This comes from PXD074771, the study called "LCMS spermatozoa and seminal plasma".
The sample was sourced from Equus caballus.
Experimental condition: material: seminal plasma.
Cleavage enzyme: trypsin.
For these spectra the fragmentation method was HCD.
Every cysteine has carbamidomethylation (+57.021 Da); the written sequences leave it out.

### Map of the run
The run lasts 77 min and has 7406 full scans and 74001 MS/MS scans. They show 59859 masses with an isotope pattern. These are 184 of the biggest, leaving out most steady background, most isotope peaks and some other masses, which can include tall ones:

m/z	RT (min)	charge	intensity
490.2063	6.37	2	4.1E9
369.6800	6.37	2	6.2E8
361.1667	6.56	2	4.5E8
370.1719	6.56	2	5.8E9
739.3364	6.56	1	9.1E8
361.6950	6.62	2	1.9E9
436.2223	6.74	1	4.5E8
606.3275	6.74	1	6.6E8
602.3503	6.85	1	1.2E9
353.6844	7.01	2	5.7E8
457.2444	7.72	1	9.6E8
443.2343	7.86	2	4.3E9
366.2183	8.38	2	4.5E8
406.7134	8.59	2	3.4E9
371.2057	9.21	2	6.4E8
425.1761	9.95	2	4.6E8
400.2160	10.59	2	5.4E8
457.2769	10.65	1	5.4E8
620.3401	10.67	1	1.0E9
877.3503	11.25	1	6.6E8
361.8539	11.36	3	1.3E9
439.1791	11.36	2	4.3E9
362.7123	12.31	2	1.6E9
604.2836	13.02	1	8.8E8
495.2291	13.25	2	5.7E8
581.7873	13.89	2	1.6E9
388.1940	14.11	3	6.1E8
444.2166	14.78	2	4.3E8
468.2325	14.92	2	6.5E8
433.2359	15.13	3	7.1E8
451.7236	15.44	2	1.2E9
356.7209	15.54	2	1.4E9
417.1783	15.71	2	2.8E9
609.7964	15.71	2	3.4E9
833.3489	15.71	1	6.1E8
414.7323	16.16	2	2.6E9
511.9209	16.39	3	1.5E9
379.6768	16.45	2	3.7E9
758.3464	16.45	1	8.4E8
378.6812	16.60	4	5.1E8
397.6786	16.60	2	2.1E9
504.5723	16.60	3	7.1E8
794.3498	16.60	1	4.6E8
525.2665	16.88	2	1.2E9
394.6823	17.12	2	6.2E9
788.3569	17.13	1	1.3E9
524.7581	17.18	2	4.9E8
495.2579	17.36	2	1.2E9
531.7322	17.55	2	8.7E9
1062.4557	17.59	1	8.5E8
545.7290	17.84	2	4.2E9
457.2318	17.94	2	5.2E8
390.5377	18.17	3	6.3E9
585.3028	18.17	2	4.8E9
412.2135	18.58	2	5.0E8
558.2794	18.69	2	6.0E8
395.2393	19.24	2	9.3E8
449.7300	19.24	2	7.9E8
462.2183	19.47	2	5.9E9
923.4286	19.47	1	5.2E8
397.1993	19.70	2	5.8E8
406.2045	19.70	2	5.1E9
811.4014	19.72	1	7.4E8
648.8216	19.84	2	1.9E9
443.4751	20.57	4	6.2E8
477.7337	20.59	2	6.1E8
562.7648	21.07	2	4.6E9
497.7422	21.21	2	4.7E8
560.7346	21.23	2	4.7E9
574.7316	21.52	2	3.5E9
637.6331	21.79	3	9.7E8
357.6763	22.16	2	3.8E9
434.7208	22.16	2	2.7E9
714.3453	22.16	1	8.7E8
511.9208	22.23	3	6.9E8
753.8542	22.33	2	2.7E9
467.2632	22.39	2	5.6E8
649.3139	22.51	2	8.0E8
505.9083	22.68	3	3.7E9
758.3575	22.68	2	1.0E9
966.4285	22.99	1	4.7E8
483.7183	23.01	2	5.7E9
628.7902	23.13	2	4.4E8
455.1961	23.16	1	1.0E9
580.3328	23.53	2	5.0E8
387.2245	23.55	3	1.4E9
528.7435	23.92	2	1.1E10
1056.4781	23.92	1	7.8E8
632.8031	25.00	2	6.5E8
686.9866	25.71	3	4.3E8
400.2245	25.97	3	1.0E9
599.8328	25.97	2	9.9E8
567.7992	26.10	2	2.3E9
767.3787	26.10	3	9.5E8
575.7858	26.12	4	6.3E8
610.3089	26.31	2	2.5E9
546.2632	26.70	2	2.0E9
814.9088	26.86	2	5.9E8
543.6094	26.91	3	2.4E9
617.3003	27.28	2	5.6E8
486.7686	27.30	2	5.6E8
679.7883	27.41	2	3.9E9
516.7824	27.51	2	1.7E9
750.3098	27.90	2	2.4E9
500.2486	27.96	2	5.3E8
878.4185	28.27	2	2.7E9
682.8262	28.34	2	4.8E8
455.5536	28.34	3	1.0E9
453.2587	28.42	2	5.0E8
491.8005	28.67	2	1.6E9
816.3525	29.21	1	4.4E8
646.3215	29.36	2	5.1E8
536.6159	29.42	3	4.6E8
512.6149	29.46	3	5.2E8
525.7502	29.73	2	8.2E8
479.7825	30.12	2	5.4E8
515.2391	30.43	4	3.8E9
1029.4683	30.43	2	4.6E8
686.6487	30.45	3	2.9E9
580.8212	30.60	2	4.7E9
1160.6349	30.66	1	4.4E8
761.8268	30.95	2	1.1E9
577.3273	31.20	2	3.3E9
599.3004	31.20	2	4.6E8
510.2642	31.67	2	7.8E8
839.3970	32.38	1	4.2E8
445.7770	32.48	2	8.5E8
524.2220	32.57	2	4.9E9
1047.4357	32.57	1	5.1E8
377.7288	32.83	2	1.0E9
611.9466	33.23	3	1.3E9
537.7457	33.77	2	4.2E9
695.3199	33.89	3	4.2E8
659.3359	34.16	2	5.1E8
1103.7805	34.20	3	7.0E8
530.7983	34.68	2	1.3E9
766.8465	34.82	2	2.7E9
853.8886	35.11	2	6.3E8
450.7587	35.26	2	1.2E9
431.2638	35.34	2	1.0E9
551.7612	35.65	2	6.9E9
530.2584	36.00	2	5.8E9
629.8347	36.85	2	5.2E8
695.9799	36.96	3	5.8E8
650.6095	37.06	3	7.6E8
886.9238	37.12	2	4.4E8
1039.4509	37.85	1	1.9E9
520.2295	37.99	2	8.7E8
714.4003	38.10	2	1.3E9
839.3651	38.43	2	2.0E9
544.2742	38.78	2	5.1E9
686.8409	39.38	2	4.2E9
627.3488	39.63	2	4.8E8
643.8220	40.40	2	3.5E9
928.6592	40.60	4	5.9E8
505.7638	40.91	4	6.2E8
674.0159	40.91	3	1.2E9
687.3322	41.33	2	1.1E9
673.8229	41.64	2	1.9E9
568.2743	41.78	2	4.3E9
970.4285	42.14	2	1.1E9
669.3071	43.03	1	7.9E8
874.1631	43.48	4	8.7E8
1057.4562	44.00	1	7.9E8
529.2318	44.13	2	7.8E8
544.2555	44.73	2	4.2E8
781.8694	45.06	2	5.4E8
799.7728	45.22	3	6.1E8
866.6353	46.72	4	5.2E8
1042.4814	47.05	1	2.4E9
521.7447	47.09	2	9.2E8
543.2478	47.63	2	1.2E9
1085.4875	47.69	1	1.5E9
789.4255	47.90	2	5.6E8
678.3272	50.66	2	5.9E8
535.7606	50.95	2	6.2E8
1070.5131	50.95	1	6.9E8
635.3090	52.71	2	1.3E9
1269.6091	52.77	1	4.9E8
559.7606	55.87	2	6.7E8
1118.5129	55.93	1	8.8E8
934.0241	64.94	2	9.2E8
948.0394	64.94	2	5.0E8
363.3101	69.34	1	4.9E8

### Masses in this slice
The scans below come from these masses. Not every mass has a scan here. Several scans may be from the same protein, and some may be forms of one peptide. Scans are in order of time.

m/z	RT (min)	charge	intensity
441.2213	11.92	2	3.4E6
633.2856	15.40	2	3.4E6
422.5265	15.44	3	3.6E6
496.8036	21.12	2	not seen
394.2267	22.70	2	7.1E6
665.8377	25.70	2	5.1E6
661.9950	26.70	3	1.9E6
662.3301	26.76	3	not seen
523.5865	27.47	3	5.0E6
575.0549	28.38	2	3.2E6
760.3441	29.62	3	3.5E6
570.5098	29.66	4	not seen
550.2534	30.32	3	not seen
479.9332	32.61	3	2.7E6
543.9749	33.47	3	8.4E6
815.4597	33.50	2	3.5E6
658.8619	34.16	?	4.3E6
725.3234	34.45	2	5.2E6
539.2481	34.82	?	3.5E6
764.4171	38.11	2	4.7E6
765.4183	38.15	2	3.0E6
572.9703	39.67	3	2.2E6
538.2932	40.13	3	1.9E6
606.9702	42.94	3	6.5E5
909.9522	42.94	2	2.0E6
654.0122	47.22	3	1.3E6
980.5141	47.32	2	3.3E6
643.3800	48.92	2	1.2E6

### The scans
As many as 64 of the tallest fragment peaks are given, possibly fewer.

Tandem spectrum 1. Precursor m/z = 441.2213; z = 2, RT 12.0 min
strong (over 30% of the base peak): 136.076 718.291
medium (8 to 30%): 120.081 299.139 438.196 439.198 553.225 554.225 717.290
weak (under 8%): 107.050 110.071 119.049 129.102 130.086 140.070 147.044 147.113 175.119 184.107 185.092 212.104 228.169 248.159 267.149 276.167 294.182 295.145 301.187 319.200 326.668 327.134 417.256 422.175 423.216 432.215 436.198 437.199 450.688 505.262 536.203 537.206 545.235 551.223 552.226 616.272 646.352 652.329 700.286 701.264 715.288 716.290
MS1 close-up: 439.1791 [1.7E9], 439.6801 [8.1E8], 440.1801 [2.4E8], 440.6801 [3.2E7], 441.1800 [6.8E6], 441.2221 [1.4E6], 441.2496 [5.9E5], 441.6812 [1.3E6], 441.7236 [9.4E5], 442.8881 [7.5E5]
Best hit: QTFGEATK (confident, 99%)
Assigned peaks: 120.081 = immonium F, 129.102 = y_1-H2O, 130.086 = y_1-NH3, 147.113 = y_1, 212.104 = b_2-H2O, 248.159 = y_2, 301.187 = y_3-H2O, 319.200 = y_3, 326.668 = y_6++, 432.215 = precursor-H2O++, 505.262 = y_5, 545.235 = b_5-H2O, 616.272 = b_6-H2O, 652.329 = y_6

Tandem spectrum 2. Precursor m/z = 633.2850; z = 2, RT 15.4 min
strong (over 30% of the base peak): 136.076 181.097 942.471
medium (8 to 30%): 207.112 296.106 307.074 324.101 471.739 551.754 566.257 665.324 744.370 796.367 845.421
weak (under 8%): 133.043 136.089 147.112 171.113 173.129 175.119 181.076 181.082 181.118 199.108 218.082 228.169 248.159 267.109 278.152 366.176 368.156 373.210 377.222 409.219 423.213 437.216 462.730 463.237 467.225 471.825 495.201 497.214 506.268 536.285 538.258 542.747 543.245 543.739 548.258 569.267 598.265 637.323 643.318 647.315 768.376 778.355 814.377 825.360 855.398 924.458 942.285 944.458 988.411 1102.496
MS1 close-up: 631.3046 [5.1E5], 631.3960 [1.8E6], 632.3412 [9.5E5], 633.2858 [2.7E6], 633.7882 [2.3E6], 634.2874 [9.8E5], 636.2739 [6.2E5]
Best hit: YCPTTHEVMK (confident, 99%)
Assigned peaks: 133.043 = immonium C(cam), 136.076 = immonium Y, 147.112 = y_1, 171.113 = int PT-CO, 181.097 = int PT-H2O, 199.108 = int PT, 267.109 = int HE, 278.152 = y_2, 296.106 = a_2, 324.101 = b_2, 366.176 = int HEV, 368.156 = int THE, 377.222 = y_3, 423.213 = y_7++, 437.216 = int PTTH, 462.730 = y_8-H2O++, 467.225 = int THEV, 471.739 = y_8++, 497.214 = int HEVM, 506.268 = y_4, 542.747 = y_9-H2O++, 543.245 = y_9-NH3++, 551.754 = y_9++, 566.257 = int PTTHE, 643.318 = y_5, 665.324 = int PTTHEV, 744.370 = y_6, 845.421 = y_7, 924.458 = y_8-H2O, 942.471 = y_8, 988.411 = b_8, 1102.496 = y_9

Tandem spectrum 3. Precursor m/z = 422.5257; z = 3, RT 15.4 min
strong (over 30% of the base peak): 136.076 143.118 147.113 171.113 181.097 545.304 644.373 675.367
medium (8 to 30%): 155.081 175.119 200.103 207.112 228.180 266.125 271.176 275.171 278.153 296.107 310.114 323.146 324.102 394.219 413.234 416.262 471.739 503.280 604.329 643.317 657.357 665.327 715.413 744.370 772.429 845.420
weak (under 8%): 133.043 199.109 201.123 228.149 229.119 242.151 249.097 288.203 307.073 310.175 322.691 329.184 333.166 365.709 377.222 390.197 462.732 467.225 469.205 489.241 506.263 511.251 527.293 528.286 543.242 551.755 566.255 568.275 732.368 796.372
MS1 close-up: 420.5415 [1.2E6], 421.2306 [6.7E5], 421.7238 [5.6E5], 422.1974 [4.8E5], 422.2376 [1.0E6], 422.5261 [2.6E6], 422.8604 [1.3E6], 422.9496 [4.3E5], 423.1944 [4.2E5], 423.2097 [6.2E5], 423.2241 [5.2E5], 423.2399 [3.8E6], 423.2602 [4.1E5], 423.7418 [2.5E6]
The same neutral mass as scan 2, at another charge and at about the same time. Shared peaks include that scan's y_2, y_3, y_4, y_5, y_6, y_7, y_8++ and y_9++.
Best hit: YCPTTHEVMK (confident, 99%)
Assigned peaks: 133.043 = immonium C(cam), 136.076 = immonium Y, 147.113 = y_1, 278.153 = y_2, 296.107 = a_2, 324.102 = b_2, 377.222 = y_3, 462.732 = y_8-H2O++, 467.225 = int THEV, 469.205 = int TTHE, 471.739 = y_8++, 489.241 = y_4-NH3, 506.263 = y_4, 543.242 = y_9-NH3++, 551.755 = y_9++, 566.255 = int PTTHE, 643.317 = y_5, 665.327 = int PTTHEV, 744.370 = y_6, 845.420 = y_7
Further peaks fit a co-eluting peptide: AVATLDGAK, 2+, precursor 423.24. Ions: 171.113 = b_2, 242.151 = b_3, 275.171 = y_3, 390.197 = y_4, 503.280 = y_5, 604.329 = y_6, 675.367 = y_7

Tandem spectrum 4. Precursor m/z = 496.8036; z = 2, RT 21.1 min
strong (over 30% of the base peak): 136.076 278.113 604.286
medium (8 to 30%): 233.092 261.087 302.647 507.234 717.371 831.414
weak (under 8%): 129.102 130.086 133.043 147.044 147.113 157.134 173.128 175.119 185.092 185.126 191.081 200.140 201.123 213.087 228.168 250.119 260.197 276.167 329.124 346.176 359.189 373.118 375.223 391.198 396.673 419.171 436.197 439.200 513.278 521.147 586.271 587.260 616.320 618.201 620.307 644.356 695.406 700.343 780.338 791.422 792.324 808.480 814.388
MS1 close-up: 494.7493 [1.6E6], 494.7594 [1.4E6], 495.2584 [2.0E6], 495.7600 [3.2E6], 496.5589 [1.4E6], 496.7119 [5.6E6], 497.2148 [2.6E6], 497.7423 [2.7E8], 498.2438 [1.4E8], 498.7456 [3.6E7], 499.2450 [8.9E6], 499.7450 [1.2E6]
Best hit: ALLAQLHAR (possible, 50%)
Assigned peaks: 157.134 = a_2, 175.119 = y_1, 185.126 = b_2, 695.406 = y_6, 808.480 = y_7
Further peaks fit a co-eluting peptide: DPCNMDLK, 2+, precursor 496.71. Ions: 147.113 = y_1, 213.087 = b_2, 260.197 = y_2, 373.118 = b_3, 375.223 = y_3, 618.201 = b_5, 620.307 = y_5, 780.338 = y_6

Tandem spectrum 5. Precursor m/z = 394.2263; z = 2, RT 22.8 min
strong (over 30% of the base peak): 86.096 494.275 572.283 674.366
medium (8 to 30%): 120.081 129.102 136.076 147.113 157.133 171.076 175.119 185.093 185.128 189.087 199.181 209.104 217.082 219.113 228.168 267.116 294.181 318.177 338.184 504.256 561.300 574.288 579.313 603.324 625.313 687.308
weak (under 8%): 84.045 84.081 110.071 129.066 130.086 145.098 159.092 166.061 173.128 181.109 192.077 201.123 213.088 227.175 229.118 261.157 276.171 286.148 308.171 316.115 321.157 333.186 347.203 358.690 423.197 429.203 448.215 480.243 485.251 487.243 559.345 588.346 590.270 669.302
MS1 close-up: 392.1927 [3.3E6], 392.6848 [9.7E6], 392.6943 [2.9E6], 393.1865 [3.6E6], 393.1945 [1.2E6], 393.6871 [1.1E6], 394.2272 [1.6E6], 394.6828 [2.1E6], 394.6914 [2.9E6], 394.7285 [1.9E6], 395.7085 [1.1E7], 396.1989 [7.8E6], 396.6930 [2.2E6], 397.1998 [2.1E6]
Best hit: IAVWGNK (confident, 99%)
Assigned peaks: 84.081 = immonium K-NH3, 86.096 = immonium L/I, 129.102 = y_1-H2O, 130.086 = y_1-NH3, 147.113 = y_1, 157.133 = a_2, 159.092 = immonium W, 185.128 = b_2, 261.157 = y_2, 318.177 = y_3, 504.256 = y_4, 603.324 = y_5, 674.366 = y_6

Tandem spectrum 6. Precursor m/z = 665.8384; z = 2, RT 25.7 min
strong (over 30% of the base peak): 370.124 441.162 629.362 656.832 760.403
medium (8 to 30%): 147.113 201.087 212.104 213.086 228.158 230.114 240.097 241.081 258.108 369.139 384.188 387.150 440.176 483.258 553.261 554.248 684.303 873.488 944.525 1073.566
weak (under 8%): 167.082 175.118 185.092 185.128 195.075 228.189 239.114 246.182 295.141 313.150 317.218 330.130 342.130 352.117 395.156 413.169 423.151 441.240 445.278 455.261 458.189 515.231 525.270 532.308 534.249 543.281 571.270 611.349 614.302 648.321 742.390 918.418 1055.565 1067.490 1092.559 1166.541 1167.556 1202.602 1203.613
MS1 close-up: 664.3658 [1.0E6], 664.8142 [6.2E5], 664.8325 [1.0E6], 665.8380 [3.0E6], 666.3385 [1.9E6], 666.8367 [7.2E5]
Best hit: QEEALMPSQAVK (confident, 99%)
Assigned peaks: 147.113 = y_1, 167.082 = int PS-H2O, 185.092 = int PS, 185.128 = int AL, 201.087 = int EA, 230.114 = a_2, 240.097 = b_2-H2O, 241.081 = b_2-NH3, 246.182 = y_2, 258.108 = b_2, 295.141 = int PSQ-H2O, 313.150 = int PSQ, 317.218 = y_3, 330.130 = int EEA, 369.139 = b_3-H2O, 370.124 = b_3-NH3, 384.188 = int PSQA, 387.150 = b_3, 440.176 = b_4-H2O, 441.162 = b_4-NH3, 445.278 = y_4, 458.189 = b_4, 483.258 = int PSQAV, 532.308 = y_5, 543.281 = a_5, 553.261 = b_5-H2O, 554.248 = b_5-NH3, 571.270 = b_5, 611.349 = y_6-H2O, 629.362 = y_6, 656.832 = precursor-H2O++, 684.303 = b_6-H2O, 742.390 = y_7-H2O, 760.403 = y_7, 873.488 = y_8, 944.525 = y_9, 1055.565 = y_10-H2O, 1067.490 = b_10-H2O, 1073.566 = y_10, 1166.541 = b_11-H2O, 1202.602 = y_11, 1203.613 = y_11 isotope

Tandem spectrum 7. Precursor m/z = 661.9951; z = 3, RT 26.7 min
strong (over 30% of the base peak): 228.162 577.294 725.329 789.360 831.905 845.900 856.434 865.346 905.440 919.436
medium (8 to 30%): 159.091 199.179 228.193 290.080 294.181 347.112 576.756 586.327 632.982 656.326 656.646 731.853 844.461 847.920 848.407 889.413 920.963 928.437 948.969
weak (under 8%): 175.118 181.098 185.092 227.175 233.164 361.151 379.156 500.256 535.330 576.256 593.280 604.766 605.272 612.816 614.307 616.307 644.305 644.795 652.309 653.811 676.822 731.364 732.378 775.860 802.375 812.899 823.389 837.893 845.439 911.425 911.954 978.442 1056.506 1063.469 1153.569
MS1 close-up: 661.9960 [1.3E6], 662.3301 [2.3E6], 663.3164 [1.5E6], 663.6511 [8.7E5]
Best hit: SGQSCYRPLREDQLFK (likely, 75%)
Assigned peaks: 294.181 = y_2, 535.330 = y_4, 632.982 = y_15+++, 656.326 = precursor-NH3+++, 725.329 = b_12++, 789.360 = b_13++, 845.900 = b_14++, 847.920 = y_13-NH3++, 856.434 = y_13++, 911.954 = y_14-NH3++, 919.436 = b_15++, 948.969 = y_15++

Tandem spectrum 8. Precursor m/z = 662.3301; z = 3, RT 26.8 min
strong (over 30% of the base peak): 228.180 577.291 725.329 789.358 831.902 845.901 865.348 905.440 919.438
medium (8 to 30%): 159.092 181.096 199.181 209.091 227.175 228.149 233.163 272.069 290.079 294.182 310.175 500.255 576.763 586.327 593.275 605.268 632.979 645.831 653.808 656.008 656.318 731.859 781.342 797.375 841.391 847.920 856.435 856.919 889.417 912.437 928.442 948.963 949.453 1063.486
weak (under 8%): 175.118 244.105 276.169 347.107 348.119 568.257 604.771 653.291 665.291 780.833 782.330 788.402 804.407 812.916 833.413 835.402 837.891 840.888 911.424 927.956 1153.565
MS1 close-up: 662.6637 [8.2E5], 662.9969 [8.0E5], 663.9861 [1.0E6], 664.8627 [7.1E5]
Best hit: SGQSCYRPLREDQLFK via the M+1 peak (probable, 90%)
Assigned peaks: 276.169 = y_2-H2O, 294.182 = y_2, 632.979 = y_15+++, 656.318 = precursor-NH3+++, 725.329 = b_12++, 789.358 = b_13++, 804.407 = y_12-NH3++, 812.916 = y_12++, 845.901 = b_14++, 847.920 = y_13-NH3++, 856.435 = y_13++, 919.438 = b_15++, 948.963 = y_15++

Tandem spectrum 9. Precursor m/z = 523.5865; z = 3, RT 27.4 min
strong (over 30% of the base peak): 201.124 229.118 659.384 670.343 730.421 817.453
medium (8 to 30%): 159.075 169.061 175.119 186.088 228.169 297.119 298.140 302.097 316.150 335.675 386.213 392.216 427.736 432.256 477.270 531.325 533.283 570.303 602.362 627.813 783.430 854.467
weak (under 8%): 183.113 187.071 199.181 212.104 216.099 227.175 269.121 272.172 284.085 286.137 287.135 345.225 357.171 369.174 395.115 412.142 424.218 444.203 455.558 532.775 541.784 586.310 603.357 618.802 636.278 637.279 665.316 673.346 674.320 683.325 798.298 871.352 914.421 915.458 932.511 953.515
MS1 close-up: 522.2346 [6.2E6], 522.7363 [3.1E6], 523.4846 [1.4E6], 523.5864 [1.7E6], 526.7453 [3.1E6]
Best hit: EGQDGEVALHFNPR (confident, 99%)
Assigned peaks: 159.075 = a_2, 169.061 = b_2-H2O, 175.119 = y_1, 187.071 = b_2, 272.172 = y_2, 286.137 = int GEV, 287.135 = a_3, 297.119 = b_3-H2O, 302.097 = int DGE, 335.675 = y_5++, 386.213 = y_3, 392.216 = y_6++, 412.142 = b_4-H2O, 427.736 = y_7++, 477.270 = y_8++, 533.283 = y_4, 570.303 = y_10++, 627.813 = y_11++, 670.343 = y_5, 683.325 = y_12-NH3++, 783.430 = y_6, 854.467 = y_7
Further peaks fit a co-eluting peptide: DLSAGAVSAVR, 2+, precursor 523.29. Ions: 229.118 = b_2, 316.150 = b_3, 345.225 = y_3, 432.256 = y_4, 531.325 = y_5, 602.362 = y_6, 659.384 = y_7, 730.421 = y_8, 817.453 = y_9

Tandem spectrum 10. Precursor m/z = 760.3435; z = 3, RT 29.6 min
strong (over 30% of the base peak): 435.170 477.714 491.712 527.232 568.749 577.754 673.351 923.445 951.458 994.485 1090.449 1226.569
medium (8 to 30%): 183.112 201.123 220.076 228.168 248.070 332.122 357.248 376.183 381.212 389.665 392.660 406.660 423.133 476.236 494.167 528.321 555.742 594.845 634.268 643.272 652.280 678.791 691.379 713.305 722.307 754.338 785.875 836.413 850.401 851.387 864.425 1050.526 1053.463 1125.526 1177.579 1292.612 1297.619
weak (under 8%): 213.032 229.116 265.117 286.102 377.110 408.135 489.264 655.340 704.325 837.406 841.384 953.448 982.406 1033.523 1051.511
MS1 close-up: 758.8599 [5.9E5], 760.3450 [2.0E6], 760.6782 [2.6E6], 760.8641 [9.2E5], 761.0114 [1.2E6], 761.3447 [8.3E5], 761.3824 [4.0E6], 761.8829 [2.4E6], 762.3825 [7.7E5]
Best hit: DRENHCGIATMASYPSLGGDK (confident, 99%)
Assigned peaks: 183.112 = int SL-H2O, 201.123 = int SL, 376.183 = y_4, 406.660 = b_6++, 435.170 = b_7++, 489.264 = y_5, 491.712 = b_8++, 527.232 = b_9++, 568.749 = b_10-H2O++, 577.754 = b_10++, 634.268 = b_5-H2O, 643.272 = b_11++, 652.280 = b_5, 655.340 = y_7-H2O, 673.351 = y_7, 678.791 = b_12++, 713.305 = b_13-H2O++, 722.307 = b_13++, 754.338 = precursor-H2O+++, 836.413 = y_8, 923.445 = y_9, 982.406 = b_8, 994.485 = y_10, 1053.463 = b_9, 1125.526 = y_11, 1226.569 = y_12, 1297.619 = y_13
Further peaks fit a co-eluting peptide: EVDSGNDIYGNPIK, 2+, precursor 760.86. Ions: 229.116 = b_2, 357.248 = y_3, 691.379 = y_6, 1177.579 = y_11, 1292.612 = y_12

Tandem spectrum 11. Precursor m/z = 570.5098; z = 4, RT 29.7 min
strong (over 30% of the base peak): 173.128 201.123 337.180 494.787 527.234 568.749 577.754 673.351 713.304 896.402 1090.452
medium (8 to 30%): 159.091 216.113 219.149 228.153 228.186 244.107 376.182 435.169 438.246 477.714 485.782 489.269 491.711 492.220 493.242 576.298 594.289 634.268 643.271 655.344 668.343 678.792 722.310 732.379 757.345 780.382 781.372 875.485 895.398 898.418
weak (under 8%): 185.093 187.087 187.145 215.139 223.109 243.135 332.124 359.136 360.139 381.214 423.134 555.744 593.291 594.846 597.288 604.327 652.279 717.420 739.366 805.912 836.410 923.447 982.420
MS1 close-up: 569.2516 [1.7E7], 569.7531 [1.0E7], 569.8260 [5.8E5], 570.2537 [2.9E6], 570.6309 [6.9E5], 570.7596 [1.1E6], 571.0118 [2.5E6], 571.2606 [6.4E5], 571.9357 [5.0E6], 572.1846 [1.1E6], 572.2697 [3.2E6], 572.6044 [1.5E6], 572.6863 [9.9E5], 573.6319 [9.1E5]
The same neutral mass as scan 10, in a different charge state and at about the same time. Recurring here: that scan's b_11++, b_12++, b_13++, y_4, y_5, y_7, y_8 and y_9.
Best hit: DRENHCGIATMASYPSLGGDK (confident, 99%)
Assigned peaks: 173.128 = int SL-CO, 185.093 = int PS, 201.123 = int SL, 337.180 = y_7++, 376.182 = y_4, 435.169 = b_7++, 489.269 = y_5, 491.711 = b_8++, 527.234 = b_9++, 568.749 = b_10-H2O++, 576.298 = y_6, 577.754 = b_10++, 634.268 = b_5-H2O, 643.271 = b_11++, 652.279 = b_5, 655.344 = y_7-H2O, 673.351 = y_7, 678.792 = b_12++, 713.304 = b_13-H2O++, 722.310 = b_13++, 836.410 = y_8, 923.447 = y_9, 982.420 = b_8

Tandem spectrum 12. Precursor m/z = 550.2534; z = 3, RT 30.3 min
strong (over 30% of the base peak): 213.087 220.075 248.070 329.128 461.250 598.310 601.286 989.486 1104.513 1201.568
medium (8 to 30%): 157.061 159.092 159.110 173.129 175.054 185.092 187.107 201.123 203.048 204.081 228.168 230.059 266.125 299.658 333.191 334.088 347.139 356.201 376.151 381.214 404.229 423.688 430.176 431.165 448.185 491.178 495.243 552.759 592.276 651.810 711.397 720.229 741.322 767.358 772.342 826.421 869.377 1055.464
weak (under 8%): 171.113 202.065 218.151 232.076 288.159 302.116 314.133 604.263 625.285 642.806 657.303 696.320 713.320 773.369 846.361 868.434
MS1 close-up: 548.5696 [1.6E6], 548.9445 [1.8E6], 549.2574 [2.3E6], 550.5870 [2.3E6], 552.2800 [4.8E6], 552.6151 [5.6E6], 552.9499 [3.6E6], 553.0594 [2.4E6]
Best hit: no peptide assigned

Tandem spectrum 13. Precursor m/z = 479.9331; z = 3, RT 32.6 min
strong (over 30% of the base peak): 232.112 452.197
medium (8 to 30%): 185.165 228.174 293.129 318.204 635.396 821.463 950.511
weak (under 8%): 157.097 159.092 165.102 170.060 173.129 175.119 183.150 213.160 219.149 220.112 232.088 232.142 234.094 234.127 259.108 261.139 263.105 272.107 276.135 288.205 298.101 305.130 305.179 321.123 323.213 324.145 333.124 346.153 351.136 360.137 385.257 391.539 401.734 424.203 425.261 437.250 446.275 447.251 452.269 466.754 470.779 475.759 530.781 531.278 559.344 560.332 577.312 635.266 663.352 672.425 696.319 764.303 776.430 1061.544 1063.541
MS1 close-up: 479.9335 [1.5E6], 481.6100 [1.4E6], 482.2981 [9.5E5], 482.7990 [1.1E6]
Best hit: LVFQEGEPIHLR (confident, 99%)
Assigned peaks: 175.119 = y_1, 185.165 = a_2, 213.160 = b_2, 288.205 = y_2, 318.204 = y_5++, 425.261 = y_3, 466.754 = y_8-H2O++, 475.759 = y_8++, 530.781 = y_9-H2O++, 531.278 = y_9-NH3++, 635.396 = y_5, 821.463 = y_7, 950.511 = y_8, 1061.544 = y_9-NH3

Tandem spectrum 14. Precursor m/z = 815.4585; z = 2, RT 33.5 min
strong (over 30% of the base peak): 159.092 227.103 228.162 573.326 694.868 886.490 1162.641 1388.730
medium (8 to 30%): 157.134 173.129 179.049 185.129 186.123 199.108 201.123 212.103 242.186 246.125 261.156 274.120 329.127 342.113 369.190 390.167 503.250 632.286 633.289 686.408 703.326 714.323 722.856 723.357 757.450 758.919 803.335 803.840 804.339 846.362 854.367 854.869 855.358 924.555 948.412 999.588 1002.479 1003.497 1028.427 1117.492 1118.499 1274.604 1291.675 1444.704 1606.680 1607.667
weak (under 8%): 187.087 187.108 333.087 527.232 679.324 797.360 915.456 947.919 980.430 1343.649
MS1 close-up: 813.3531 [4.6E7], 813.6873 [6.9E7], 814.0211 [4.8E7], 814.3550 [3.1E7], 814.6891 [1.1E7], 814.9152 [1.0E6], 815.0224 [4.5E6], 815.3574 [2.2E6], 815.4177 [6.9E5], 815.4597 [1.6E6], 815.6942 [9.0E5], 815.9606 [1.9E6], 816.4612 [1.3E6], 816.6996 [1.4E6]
Best hit: LKPEYLEALPETVK (confident, 99%)
Assigned peaks: 242.186 = b_2, 390.167 = int PEY, 503.250 = int PEYL, 573.326 = y_5, 686.408 = y_6, 694.868 = y_12++, 703.326 = int PEYLEA, 757.450 = y_7, 758.919 = y_13++, 886.490 = y_8, 999.588 = y_9, 1162.641 = y_10, 1291.675 = y_11, 1388.730 = y_12

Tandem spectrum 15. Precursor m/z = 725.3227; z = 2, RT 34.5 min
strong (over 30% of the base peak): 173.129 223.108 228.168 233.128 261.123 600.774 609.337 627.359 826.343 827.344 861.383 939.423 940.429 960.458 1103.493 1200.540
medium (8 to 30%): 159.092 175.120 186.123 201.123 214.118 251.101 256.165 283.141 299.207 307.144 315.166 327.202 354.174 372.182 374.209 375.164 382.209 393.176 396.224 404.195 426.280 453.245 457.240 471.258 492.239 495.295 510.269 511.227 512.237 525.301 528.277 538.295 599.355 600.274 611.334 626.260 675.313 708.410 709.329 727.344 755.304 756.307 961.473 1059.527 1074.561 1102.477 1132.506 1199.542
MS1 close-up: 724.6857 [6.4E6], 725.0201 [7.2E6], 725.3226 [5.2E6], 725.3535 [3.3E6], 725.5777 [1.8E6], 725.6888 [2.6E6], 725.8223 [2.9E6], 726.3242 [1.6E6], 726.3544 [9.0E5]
Best hit: SYPYLAEDGFCK (confident, 99%)
Assigned peaks: 223.108 = a_2, 251.101 = b_2, 307.144 = y_2, 511.227 = b_4, 600.274 = y_10++, 626.260 = y_5, 755.304 = y_6, 826.343 = y_7, 939.423 = b_8, 1102.477 = y_9, 1199.542 = y_10

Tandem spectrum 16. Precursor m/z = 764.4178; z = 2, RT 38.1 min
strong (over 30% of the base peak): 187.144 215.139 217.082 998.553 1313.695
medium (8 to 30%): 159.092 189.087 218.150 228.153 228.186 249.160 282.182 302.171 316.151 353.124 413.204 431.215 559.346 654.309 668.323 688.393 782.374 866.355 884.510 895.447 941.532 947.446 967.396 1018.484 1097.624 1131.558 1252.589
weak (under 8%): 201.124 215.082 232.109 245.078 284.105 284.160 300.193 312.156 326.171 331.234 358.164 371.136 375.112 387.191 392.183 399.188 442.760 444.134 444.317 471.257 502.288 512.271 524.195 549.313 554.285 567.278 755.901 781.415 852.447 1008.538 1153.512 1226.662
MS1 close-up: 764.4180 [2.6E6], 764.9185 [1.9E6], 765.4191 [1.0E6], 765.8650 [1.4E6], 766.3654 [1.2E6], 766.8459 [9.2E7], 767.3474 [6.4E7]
Best hit: TISEVGGPVEDLIAK (confident, 99%)
Assigned peaks: 187.144 = a_2, 189.087 = int SE-CO, 201.124 = y_2-NH3, 215.139 = b_2, 217.082 = int SE, 218.150 = y_2, 245.078 = int ED, 284.160 = b_3-H2O, 302.171 = b_3, 316.151 = int SEV, 326.171 = int PVE, 331.234 = y_3, 358.164 = int EDL, 413.204 = b_4-H2O, 431.215 = b_4, 442.760 = y_8++, 444.317 = y_4, 512.271 = b_5-H2O, 549.313 = y_11++, 554.285 = int PVEDL, 559.346 = y_5, 688.393 = y_6, 755.901 = precursor-NH3++, 884.510 = y_8, 941.532 = y_9, 998.553 = y_10, 1097.624 = y_11, 1226.662 = y_12, 1313.695 = y_13
Further peaks fit a co-eluting peptide: LYDELLQSYQEK, 2+, precursor 764.88. Ions: 392.183 = b_3, 567.278 = y_4, 654.309 = y_5, 782.374 = y_6, 895.447 = y_7, 1008.538 = y_8

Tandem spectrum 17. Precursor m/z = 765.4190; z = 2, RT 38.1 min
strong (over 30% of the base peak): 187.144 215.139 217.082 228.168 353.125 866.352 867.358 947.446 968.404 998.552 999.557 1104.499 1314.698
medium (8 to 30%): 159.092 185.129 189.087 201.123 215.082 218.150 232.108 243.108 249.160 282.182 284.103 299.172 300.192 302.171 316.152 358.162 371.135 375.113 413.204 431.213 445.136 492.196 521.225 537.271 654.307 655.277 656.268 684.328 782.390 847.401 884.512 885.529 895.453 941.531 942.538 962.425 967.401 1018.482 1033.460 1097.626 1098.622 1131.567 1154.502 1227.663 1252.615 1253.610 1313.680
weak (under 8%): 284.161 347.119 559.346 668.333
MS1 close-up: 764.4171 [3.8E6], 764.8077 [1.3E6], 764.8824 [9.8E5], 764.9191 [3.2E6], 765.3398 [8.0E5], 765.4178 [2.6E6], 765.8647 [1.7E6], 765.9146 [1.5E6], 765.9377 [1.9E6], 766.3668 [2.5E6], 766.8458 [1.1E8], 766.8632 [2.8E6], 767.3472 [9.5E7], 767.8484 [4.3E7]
Best hit: TISEVGGPVEDLIAK via the M+2 peak (confident, 99%)
Assigned peaks: 187.144 = a_2, 201.123 = y_2-NH3, 215.139 = b_2, 218.150 = y_2, 284.161 = b_3-H2O, 302.171 = b_3, 316.152 = int SEV, 358.162 = int EDL, 413.204 = b_4-H2O, 431.213 = b_4, 559.346 = y_5, 884.512 = y_8, 941.531 = y_9, 942.538 = y_9 isotope, 998.552 = y_10, 999.557 = y_10 isotope, 1097.626 = y_11, 1098.622 = y_11 isotope

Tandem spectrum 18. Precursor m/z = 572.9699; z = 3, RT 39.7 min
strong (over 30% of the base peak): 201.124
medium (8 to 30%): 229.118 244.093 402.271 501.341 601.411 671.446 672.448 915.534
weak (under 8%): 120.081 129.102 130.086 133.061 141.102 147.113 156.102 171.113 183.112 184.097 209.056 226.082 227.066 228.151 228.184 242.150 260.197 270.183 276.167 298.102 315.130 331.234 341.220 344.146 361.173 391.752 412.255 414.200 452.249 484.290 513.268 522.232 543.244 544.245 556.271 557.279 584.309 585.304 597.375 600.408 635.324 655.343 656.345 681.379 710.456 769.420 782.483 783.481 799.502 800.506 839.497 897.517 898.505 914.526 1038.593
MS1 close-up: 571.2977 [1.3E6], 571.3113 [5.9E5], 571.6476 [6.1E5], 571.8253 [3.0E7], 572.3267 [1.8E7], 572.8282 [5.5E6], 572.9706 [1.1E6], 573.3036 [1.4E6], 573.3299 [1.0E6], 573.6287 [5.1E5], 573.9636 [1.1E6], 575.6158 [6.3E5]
Best hit: IRVDILENEIMDTR (probable, 90%)
Assigned peaks: 276.167 = y_2, 484.290 = b_4, 522.232 = y_4, 597.375 = b_5, 635.324 = y_5, 655.343 = b_11-NH3++, 710.456 = b_6, 839.497 = b_7
Further peaks fit a co-eluting peptide: DIDQAVVAALK, 2+, precursor 571.82. Ions: 147.113 = y_1, 229.118 = b_2, 260.197 = y_2, 331.234 = y_3, 344.146 = b_3, 402.271 = y_4, 501.341 = y_5, 543.244 = b_5, 600.408 = y_6, 671.446 = y_7, 799.502 = y_8, 914.526 = y_9

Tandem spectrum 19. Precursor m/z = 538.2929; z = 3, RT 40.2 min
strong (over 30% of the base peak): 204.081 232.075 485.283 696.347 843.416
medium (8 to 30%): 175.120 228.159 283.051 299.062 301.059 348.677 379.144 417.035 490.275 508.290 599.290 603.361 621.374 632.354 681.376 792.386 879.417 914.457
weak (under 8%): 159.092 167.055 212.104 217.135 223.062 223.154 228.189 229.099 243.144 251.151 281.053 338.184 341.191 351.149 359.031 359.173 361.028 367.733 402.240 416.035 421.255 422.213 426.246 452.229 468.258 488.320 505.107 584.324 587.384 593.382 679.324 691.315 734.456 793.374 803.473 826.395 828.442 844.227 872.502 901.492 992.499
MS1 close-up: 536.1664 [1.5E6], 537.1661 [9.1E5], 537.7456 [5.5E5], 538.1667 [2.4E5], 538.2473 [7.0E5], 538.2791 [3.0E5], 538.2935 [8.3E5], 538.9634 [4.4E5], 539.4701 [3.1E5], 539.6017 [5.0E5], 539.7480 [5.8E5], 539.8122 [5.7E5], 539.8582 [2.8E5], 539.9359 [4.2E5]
Best hit: HLGLSLLSCFPNVR (confident, 99%)
Assigned peaks: 175.120 = y_1, 223.154 = a_2, 243.144 = y_4++, 251.151 = b_2, 359.173 = int FPN, 367.733 = b_7++, 402.240 = b_8-H2O++, 421.255 = b_4, 468.258 = y_4-NH3, 485.283 = y_4, 490.275 = b_5-H2O, 508.290 = b_5, 593.382 = a_6, 603.361 = b_6-H2O, 621.374 = b_6, 632.354 = y_5, 734.456 = b_7, 792.386 = y_6, 803.473 = b_8-H2O, 879.417 = y_7, 992.499 = y_8
Further peaks fit a co-eluting peptide: CAFPFNYR, 2+, precursor 537.75. Ions: 232.075 = b_2, 338.184 = y_2, 379.144 = b_3, 452.229 = y_3, 696.347 = y_5, 843.416 = y_6, 914.457 = y_7

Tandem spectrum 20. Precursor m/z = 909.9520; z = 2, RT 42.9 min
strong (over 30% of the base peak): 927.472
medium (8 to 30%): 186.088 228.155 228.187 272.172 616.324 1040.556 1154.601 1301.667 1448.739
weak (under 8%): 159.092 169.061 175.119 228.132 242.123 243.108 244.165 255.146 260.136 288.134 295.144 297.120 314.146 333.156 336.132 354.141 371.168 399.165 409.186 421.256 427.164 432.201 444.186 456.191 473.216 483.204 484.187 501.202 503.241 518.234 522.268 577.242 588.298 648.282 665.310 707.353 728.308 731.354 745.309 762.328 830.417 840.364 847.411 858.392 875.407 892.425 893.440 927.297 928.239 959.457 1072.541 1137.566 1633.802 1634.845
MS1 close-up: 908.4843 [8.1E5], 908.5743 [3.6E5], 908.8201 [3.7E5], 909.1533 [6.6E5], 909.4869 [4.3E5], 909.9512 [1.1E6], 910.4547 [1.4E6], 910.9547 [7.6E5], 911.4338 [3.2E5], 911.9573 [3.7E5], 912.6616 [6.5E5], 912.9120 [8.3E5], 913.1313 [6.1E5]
Best hit: GQGQFFNLPVDIACPR (confident, 99%)
Assigned peaks: 169.061 = b_2-NH3, 175.119 = y_1, 186.088 = b_2, 228.132 = int NL, 243.108 = b_3, 255.146 = y_2-NH3, 272.172 = y_2, 295.144 = int FF, 314.146 = int QGQ, 333.156 = int GQF, 354.141 = b_4-NH3, 371.168 = b_4, 409.186 = int FFN, 432.201 = y_3, 503.241 = y_4, 518.234 = b_5, 522.268 = int FFNL, 616.324 = y_5, 648.282 = b_6-NH3, 665.310 = b_6, 731.354 = y_6, 762.328 = b_7-NH3, 830.417 = y_7, 875.407 = b_8-NH3, 892.425 = b_8, 927.472 = y_8, 1040.556 = y_9, 1137.566 = y_10-NH3, 1154.601 = y_10, 1301.667 = y_11, 1448.739 = y_12, 1633.802 = y_14

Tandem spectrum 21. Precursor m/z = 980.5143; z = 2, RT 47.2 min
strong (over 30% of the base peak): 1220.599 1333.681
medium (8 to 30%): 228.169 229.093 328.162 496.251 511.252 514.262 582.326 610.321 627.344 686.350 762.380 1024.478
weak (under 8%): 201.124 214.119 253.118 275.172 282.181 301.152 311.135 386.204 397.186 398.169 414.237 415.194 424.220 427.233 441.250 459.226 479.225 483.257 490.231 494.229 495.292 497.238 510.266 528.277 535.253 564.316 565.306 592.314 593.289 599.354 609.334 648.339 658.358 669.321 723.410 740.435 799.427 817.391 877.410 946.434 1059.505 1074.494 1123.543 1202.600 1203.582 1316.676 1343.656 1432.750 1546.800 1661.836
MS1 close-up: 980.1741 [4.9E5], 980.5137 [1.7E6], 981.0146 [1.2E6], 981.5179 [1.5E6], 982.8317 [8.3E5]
Best hit: ISVNNVLPVFDNLMEQK (confident, 99%)
Assigned peaks: 201.124 = b_2, 214.119 = int VN, 229.093 = int NN, 275.172 = y_2, 282.181 = b_3-H2O, 301.152 = int SVN, 328.162 = int VNN, 386.204 = y_3-H2O, 414.237 = b_4, 415.194 = int SVNN, 427.233 = int VNNV, 459.226 = int PVFD, 490.231 = int FDNL, 510.266 = b_5-H2O, 511.252 = b_5-NH3, 528.277 = b_5, 535.253 = y_4, 599.354 = a_6, 609.334 = b_6-H2O, 610.321 = b_6-NH3, 627.344 = b_6, 648.339 = y_5, 686.350 = int PVFDNL, 723.410 = b_7-NH3, 740.435 = b_7, 762.380 = y_6, 877.410 = y_7, 1024.478 = y_8, 1123.543 = y_9, 1203.582 = y_10-NH3, 1220.599 = y_10, 1333.681 = y_11, 1432.750 = y_12, 1546.800 = y_13

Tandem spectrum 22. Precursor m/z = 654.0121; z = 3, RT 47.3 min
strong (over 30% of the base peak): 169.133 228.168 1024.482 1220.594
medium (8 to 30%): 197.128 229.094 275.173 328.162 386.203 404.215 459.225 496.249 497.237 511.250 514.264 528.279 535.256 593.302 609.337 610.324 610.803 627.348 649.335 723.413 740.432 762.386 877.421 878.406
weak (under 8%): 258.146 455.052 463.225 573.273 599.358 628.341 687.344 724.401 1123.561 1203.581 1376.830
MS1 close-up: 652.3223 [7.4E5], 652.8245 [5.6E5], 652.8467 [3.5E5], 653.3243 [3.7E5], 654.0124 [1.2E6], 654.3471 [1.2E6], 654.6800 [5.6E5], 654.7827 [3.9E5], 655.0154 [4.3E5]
Same neutral mass as scan 21, in a different charge state and at about the same time. Recurring here: that scan's b_7, y_2, y_4, y_6, y_7, y_8, y_9 and y_10.
Best hit: ISVNNVLPVFDNLMEQK (confident, 99%)
Assigned peaks: 169.133 = int PV-CO, 197.128 = int PV, 229.094 = int NN, 258.146 = y_2-NH3, 275.173 = y_2, 328.162 = int VNN, 386.203 = y_3-H2O, 404.215 = y_3, 459.225 = int PVFD, 511.250 = b_5-NH3, 528.279 = b_5, 535.256 = y_4, 609.337 = b_6-H2O, 610.324 = b_6-NH3, 610.803 = y_10++, 627.348 = b_6, 723.413 = b_7-NH3, 740.432 = b_7, 762.386 = y_6, 877.421 = y_7, 1024.482 = y_8, 1123.561 = y_9, 1203.581 = y_10-NH3, 1220.594 = y_10

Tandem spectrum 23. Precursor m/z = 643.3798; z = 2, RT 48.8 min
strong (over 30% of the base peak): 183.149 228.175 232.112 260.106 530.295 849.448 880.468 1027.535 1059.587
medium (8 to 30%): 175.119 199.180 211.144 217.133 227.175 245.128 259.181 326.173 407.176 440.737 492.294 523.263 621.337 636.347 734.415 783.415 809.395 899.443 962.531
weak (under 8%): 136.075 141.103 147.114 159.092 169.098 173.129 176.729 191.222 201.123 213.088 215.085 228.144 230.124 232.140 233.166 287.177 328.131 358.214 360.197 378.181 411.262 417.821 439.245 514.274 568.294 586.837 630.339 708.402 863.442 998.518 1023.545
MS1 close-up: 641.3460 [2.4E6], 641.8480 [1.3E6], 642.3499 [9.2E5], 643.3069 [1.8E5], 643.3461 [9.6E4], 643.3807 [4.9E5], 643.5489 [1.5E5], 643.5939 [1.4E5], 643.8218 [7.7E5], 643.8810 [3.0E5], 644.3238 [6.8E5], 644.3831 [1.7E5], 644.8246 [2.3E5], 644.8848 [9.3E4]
Best hit: ILPLDLEGLFR (confident, 99%)
Assigned peaks: 175.119 = y_1, 199.180 = a_2, 227.175 = b_2, 326.173 = int PLD, 492.294 = y_4, 530.295 = y_9++, 586.837 = y_10++, 621.337 = y_5, 734.415 = y_6, 849.448 = y_7, 962.531 = y_8, 1059.587 = y_9
Further peaks fit a co-eluting peptide: CVFPFIYQGR, 2+, precursor 643.82. Ions: 232.140 = y_2, 260.106 = b_2, 360.197 = y_3, 407.176 = b_3, 523.263 = y_4, 636.347 = y_5, 783.415 = y_6, 880.468 = y_7, 1027.535 = y_8

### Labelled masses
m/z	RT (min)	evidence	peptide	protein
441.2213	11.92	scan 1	QTFGEATK	CTSD
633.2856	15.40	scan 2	YCPTTHEVMK	A4GALT
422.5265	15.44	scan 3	YCPTTHEVMK	A4GALT
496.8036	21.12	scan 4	ALLAQLHAR (uncertain)	A4GALT, if the peptide is right
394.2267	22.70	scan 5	IAVWGNK	Glutathione S-transferase (F6Z2I7)
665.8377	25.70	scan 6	QEEALMPSQAVK	EHD1
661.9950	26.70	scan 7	SGQSCYRPLREDQLFK (uncertain)	CTSZ, if the peptide is right
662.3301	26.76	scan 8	SGQSCYRPLREDQLFK via the M+1 peak	CTSZ
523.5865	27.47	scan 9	EGQDGEVALHFNPR	Galectin (F6UBS9)
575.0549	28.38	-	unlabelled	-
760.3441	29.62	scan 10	DRENHCGIATMASYPSLGGDK	CTSL
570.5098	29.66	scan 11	DRENHCGIATMASYPSLGGDK	CTSL
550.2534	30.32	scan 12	unlabelled	-
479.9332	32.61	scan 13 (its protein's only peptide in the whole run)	LVFQEGEPIHLR	Ig-like domain-containing protein (A0A3Q2H088) (rests on one peptide)
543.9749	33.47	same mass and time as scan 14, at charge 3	LKPEYLEALPETVK	Glutathione S-transferase (F6Z2I7)
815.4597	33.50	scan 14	LKPEYLEALPETVK	Glutathione S-transferase (F6Z2I7)
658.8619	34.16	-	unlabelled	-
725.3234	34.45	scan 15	SYPYLAEDGFCK	CTSL
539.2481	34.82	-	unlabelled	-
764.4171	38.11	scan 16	TISEVGGPVEDLIAK	CTSD
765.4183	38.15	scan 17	TISEVGGPVEDLIAK via the M+2 peak	CTSD
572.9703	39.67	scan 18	IRVDILENEIMDTR	Glutathione S-transferase (F6Z2I7)
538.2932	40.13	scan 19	HLGLSLLSCFPNVR	A4GALT
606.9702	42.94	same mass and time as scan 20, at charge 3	GQGQFFNLPVDIACPR	A4GALT
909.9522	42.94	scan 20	GQGQFFNLPVDIACPR	A4GALT
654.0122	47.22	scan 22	ISVNNVLPVFDNLMEQK	CTSD
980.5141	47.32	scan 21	ISVNNVLPVFDNLMEQK	CTSD
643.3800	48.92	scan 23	ILPLDLEGLFR	A4GALT

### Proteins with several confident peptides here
- Scans 1, 16, 17, 21 and 22: 3 peptides of Cathepsin D (CTSD, A0A3Q2I2V3). These scans cover residues 35-49, 176-183 and 205-221 of its 411 residues.
- Scans 2, 3, 19, 20 and 23: 4 peptides of Lactosylceramide 4-alpha-galactosyltransferase (A4GALT, A0A9L0SS06). These scans cover residues 220-235, 299-323 and 513-522 of its 525 residues. Scan 4 may belong here too.
- Scans 5, 14 and 18: 3 peptides of Glutathione S-transferase (F6Z2I7). These scans cover residues 177-190, 205-218 and 294-300 of its 300 residues.
- Scans 10, 11 and 15: 2 peptides of Cathepsin L (CTSL, F7BZ41). These scans cover residues 201-212 and 316-336 of its 339 residues.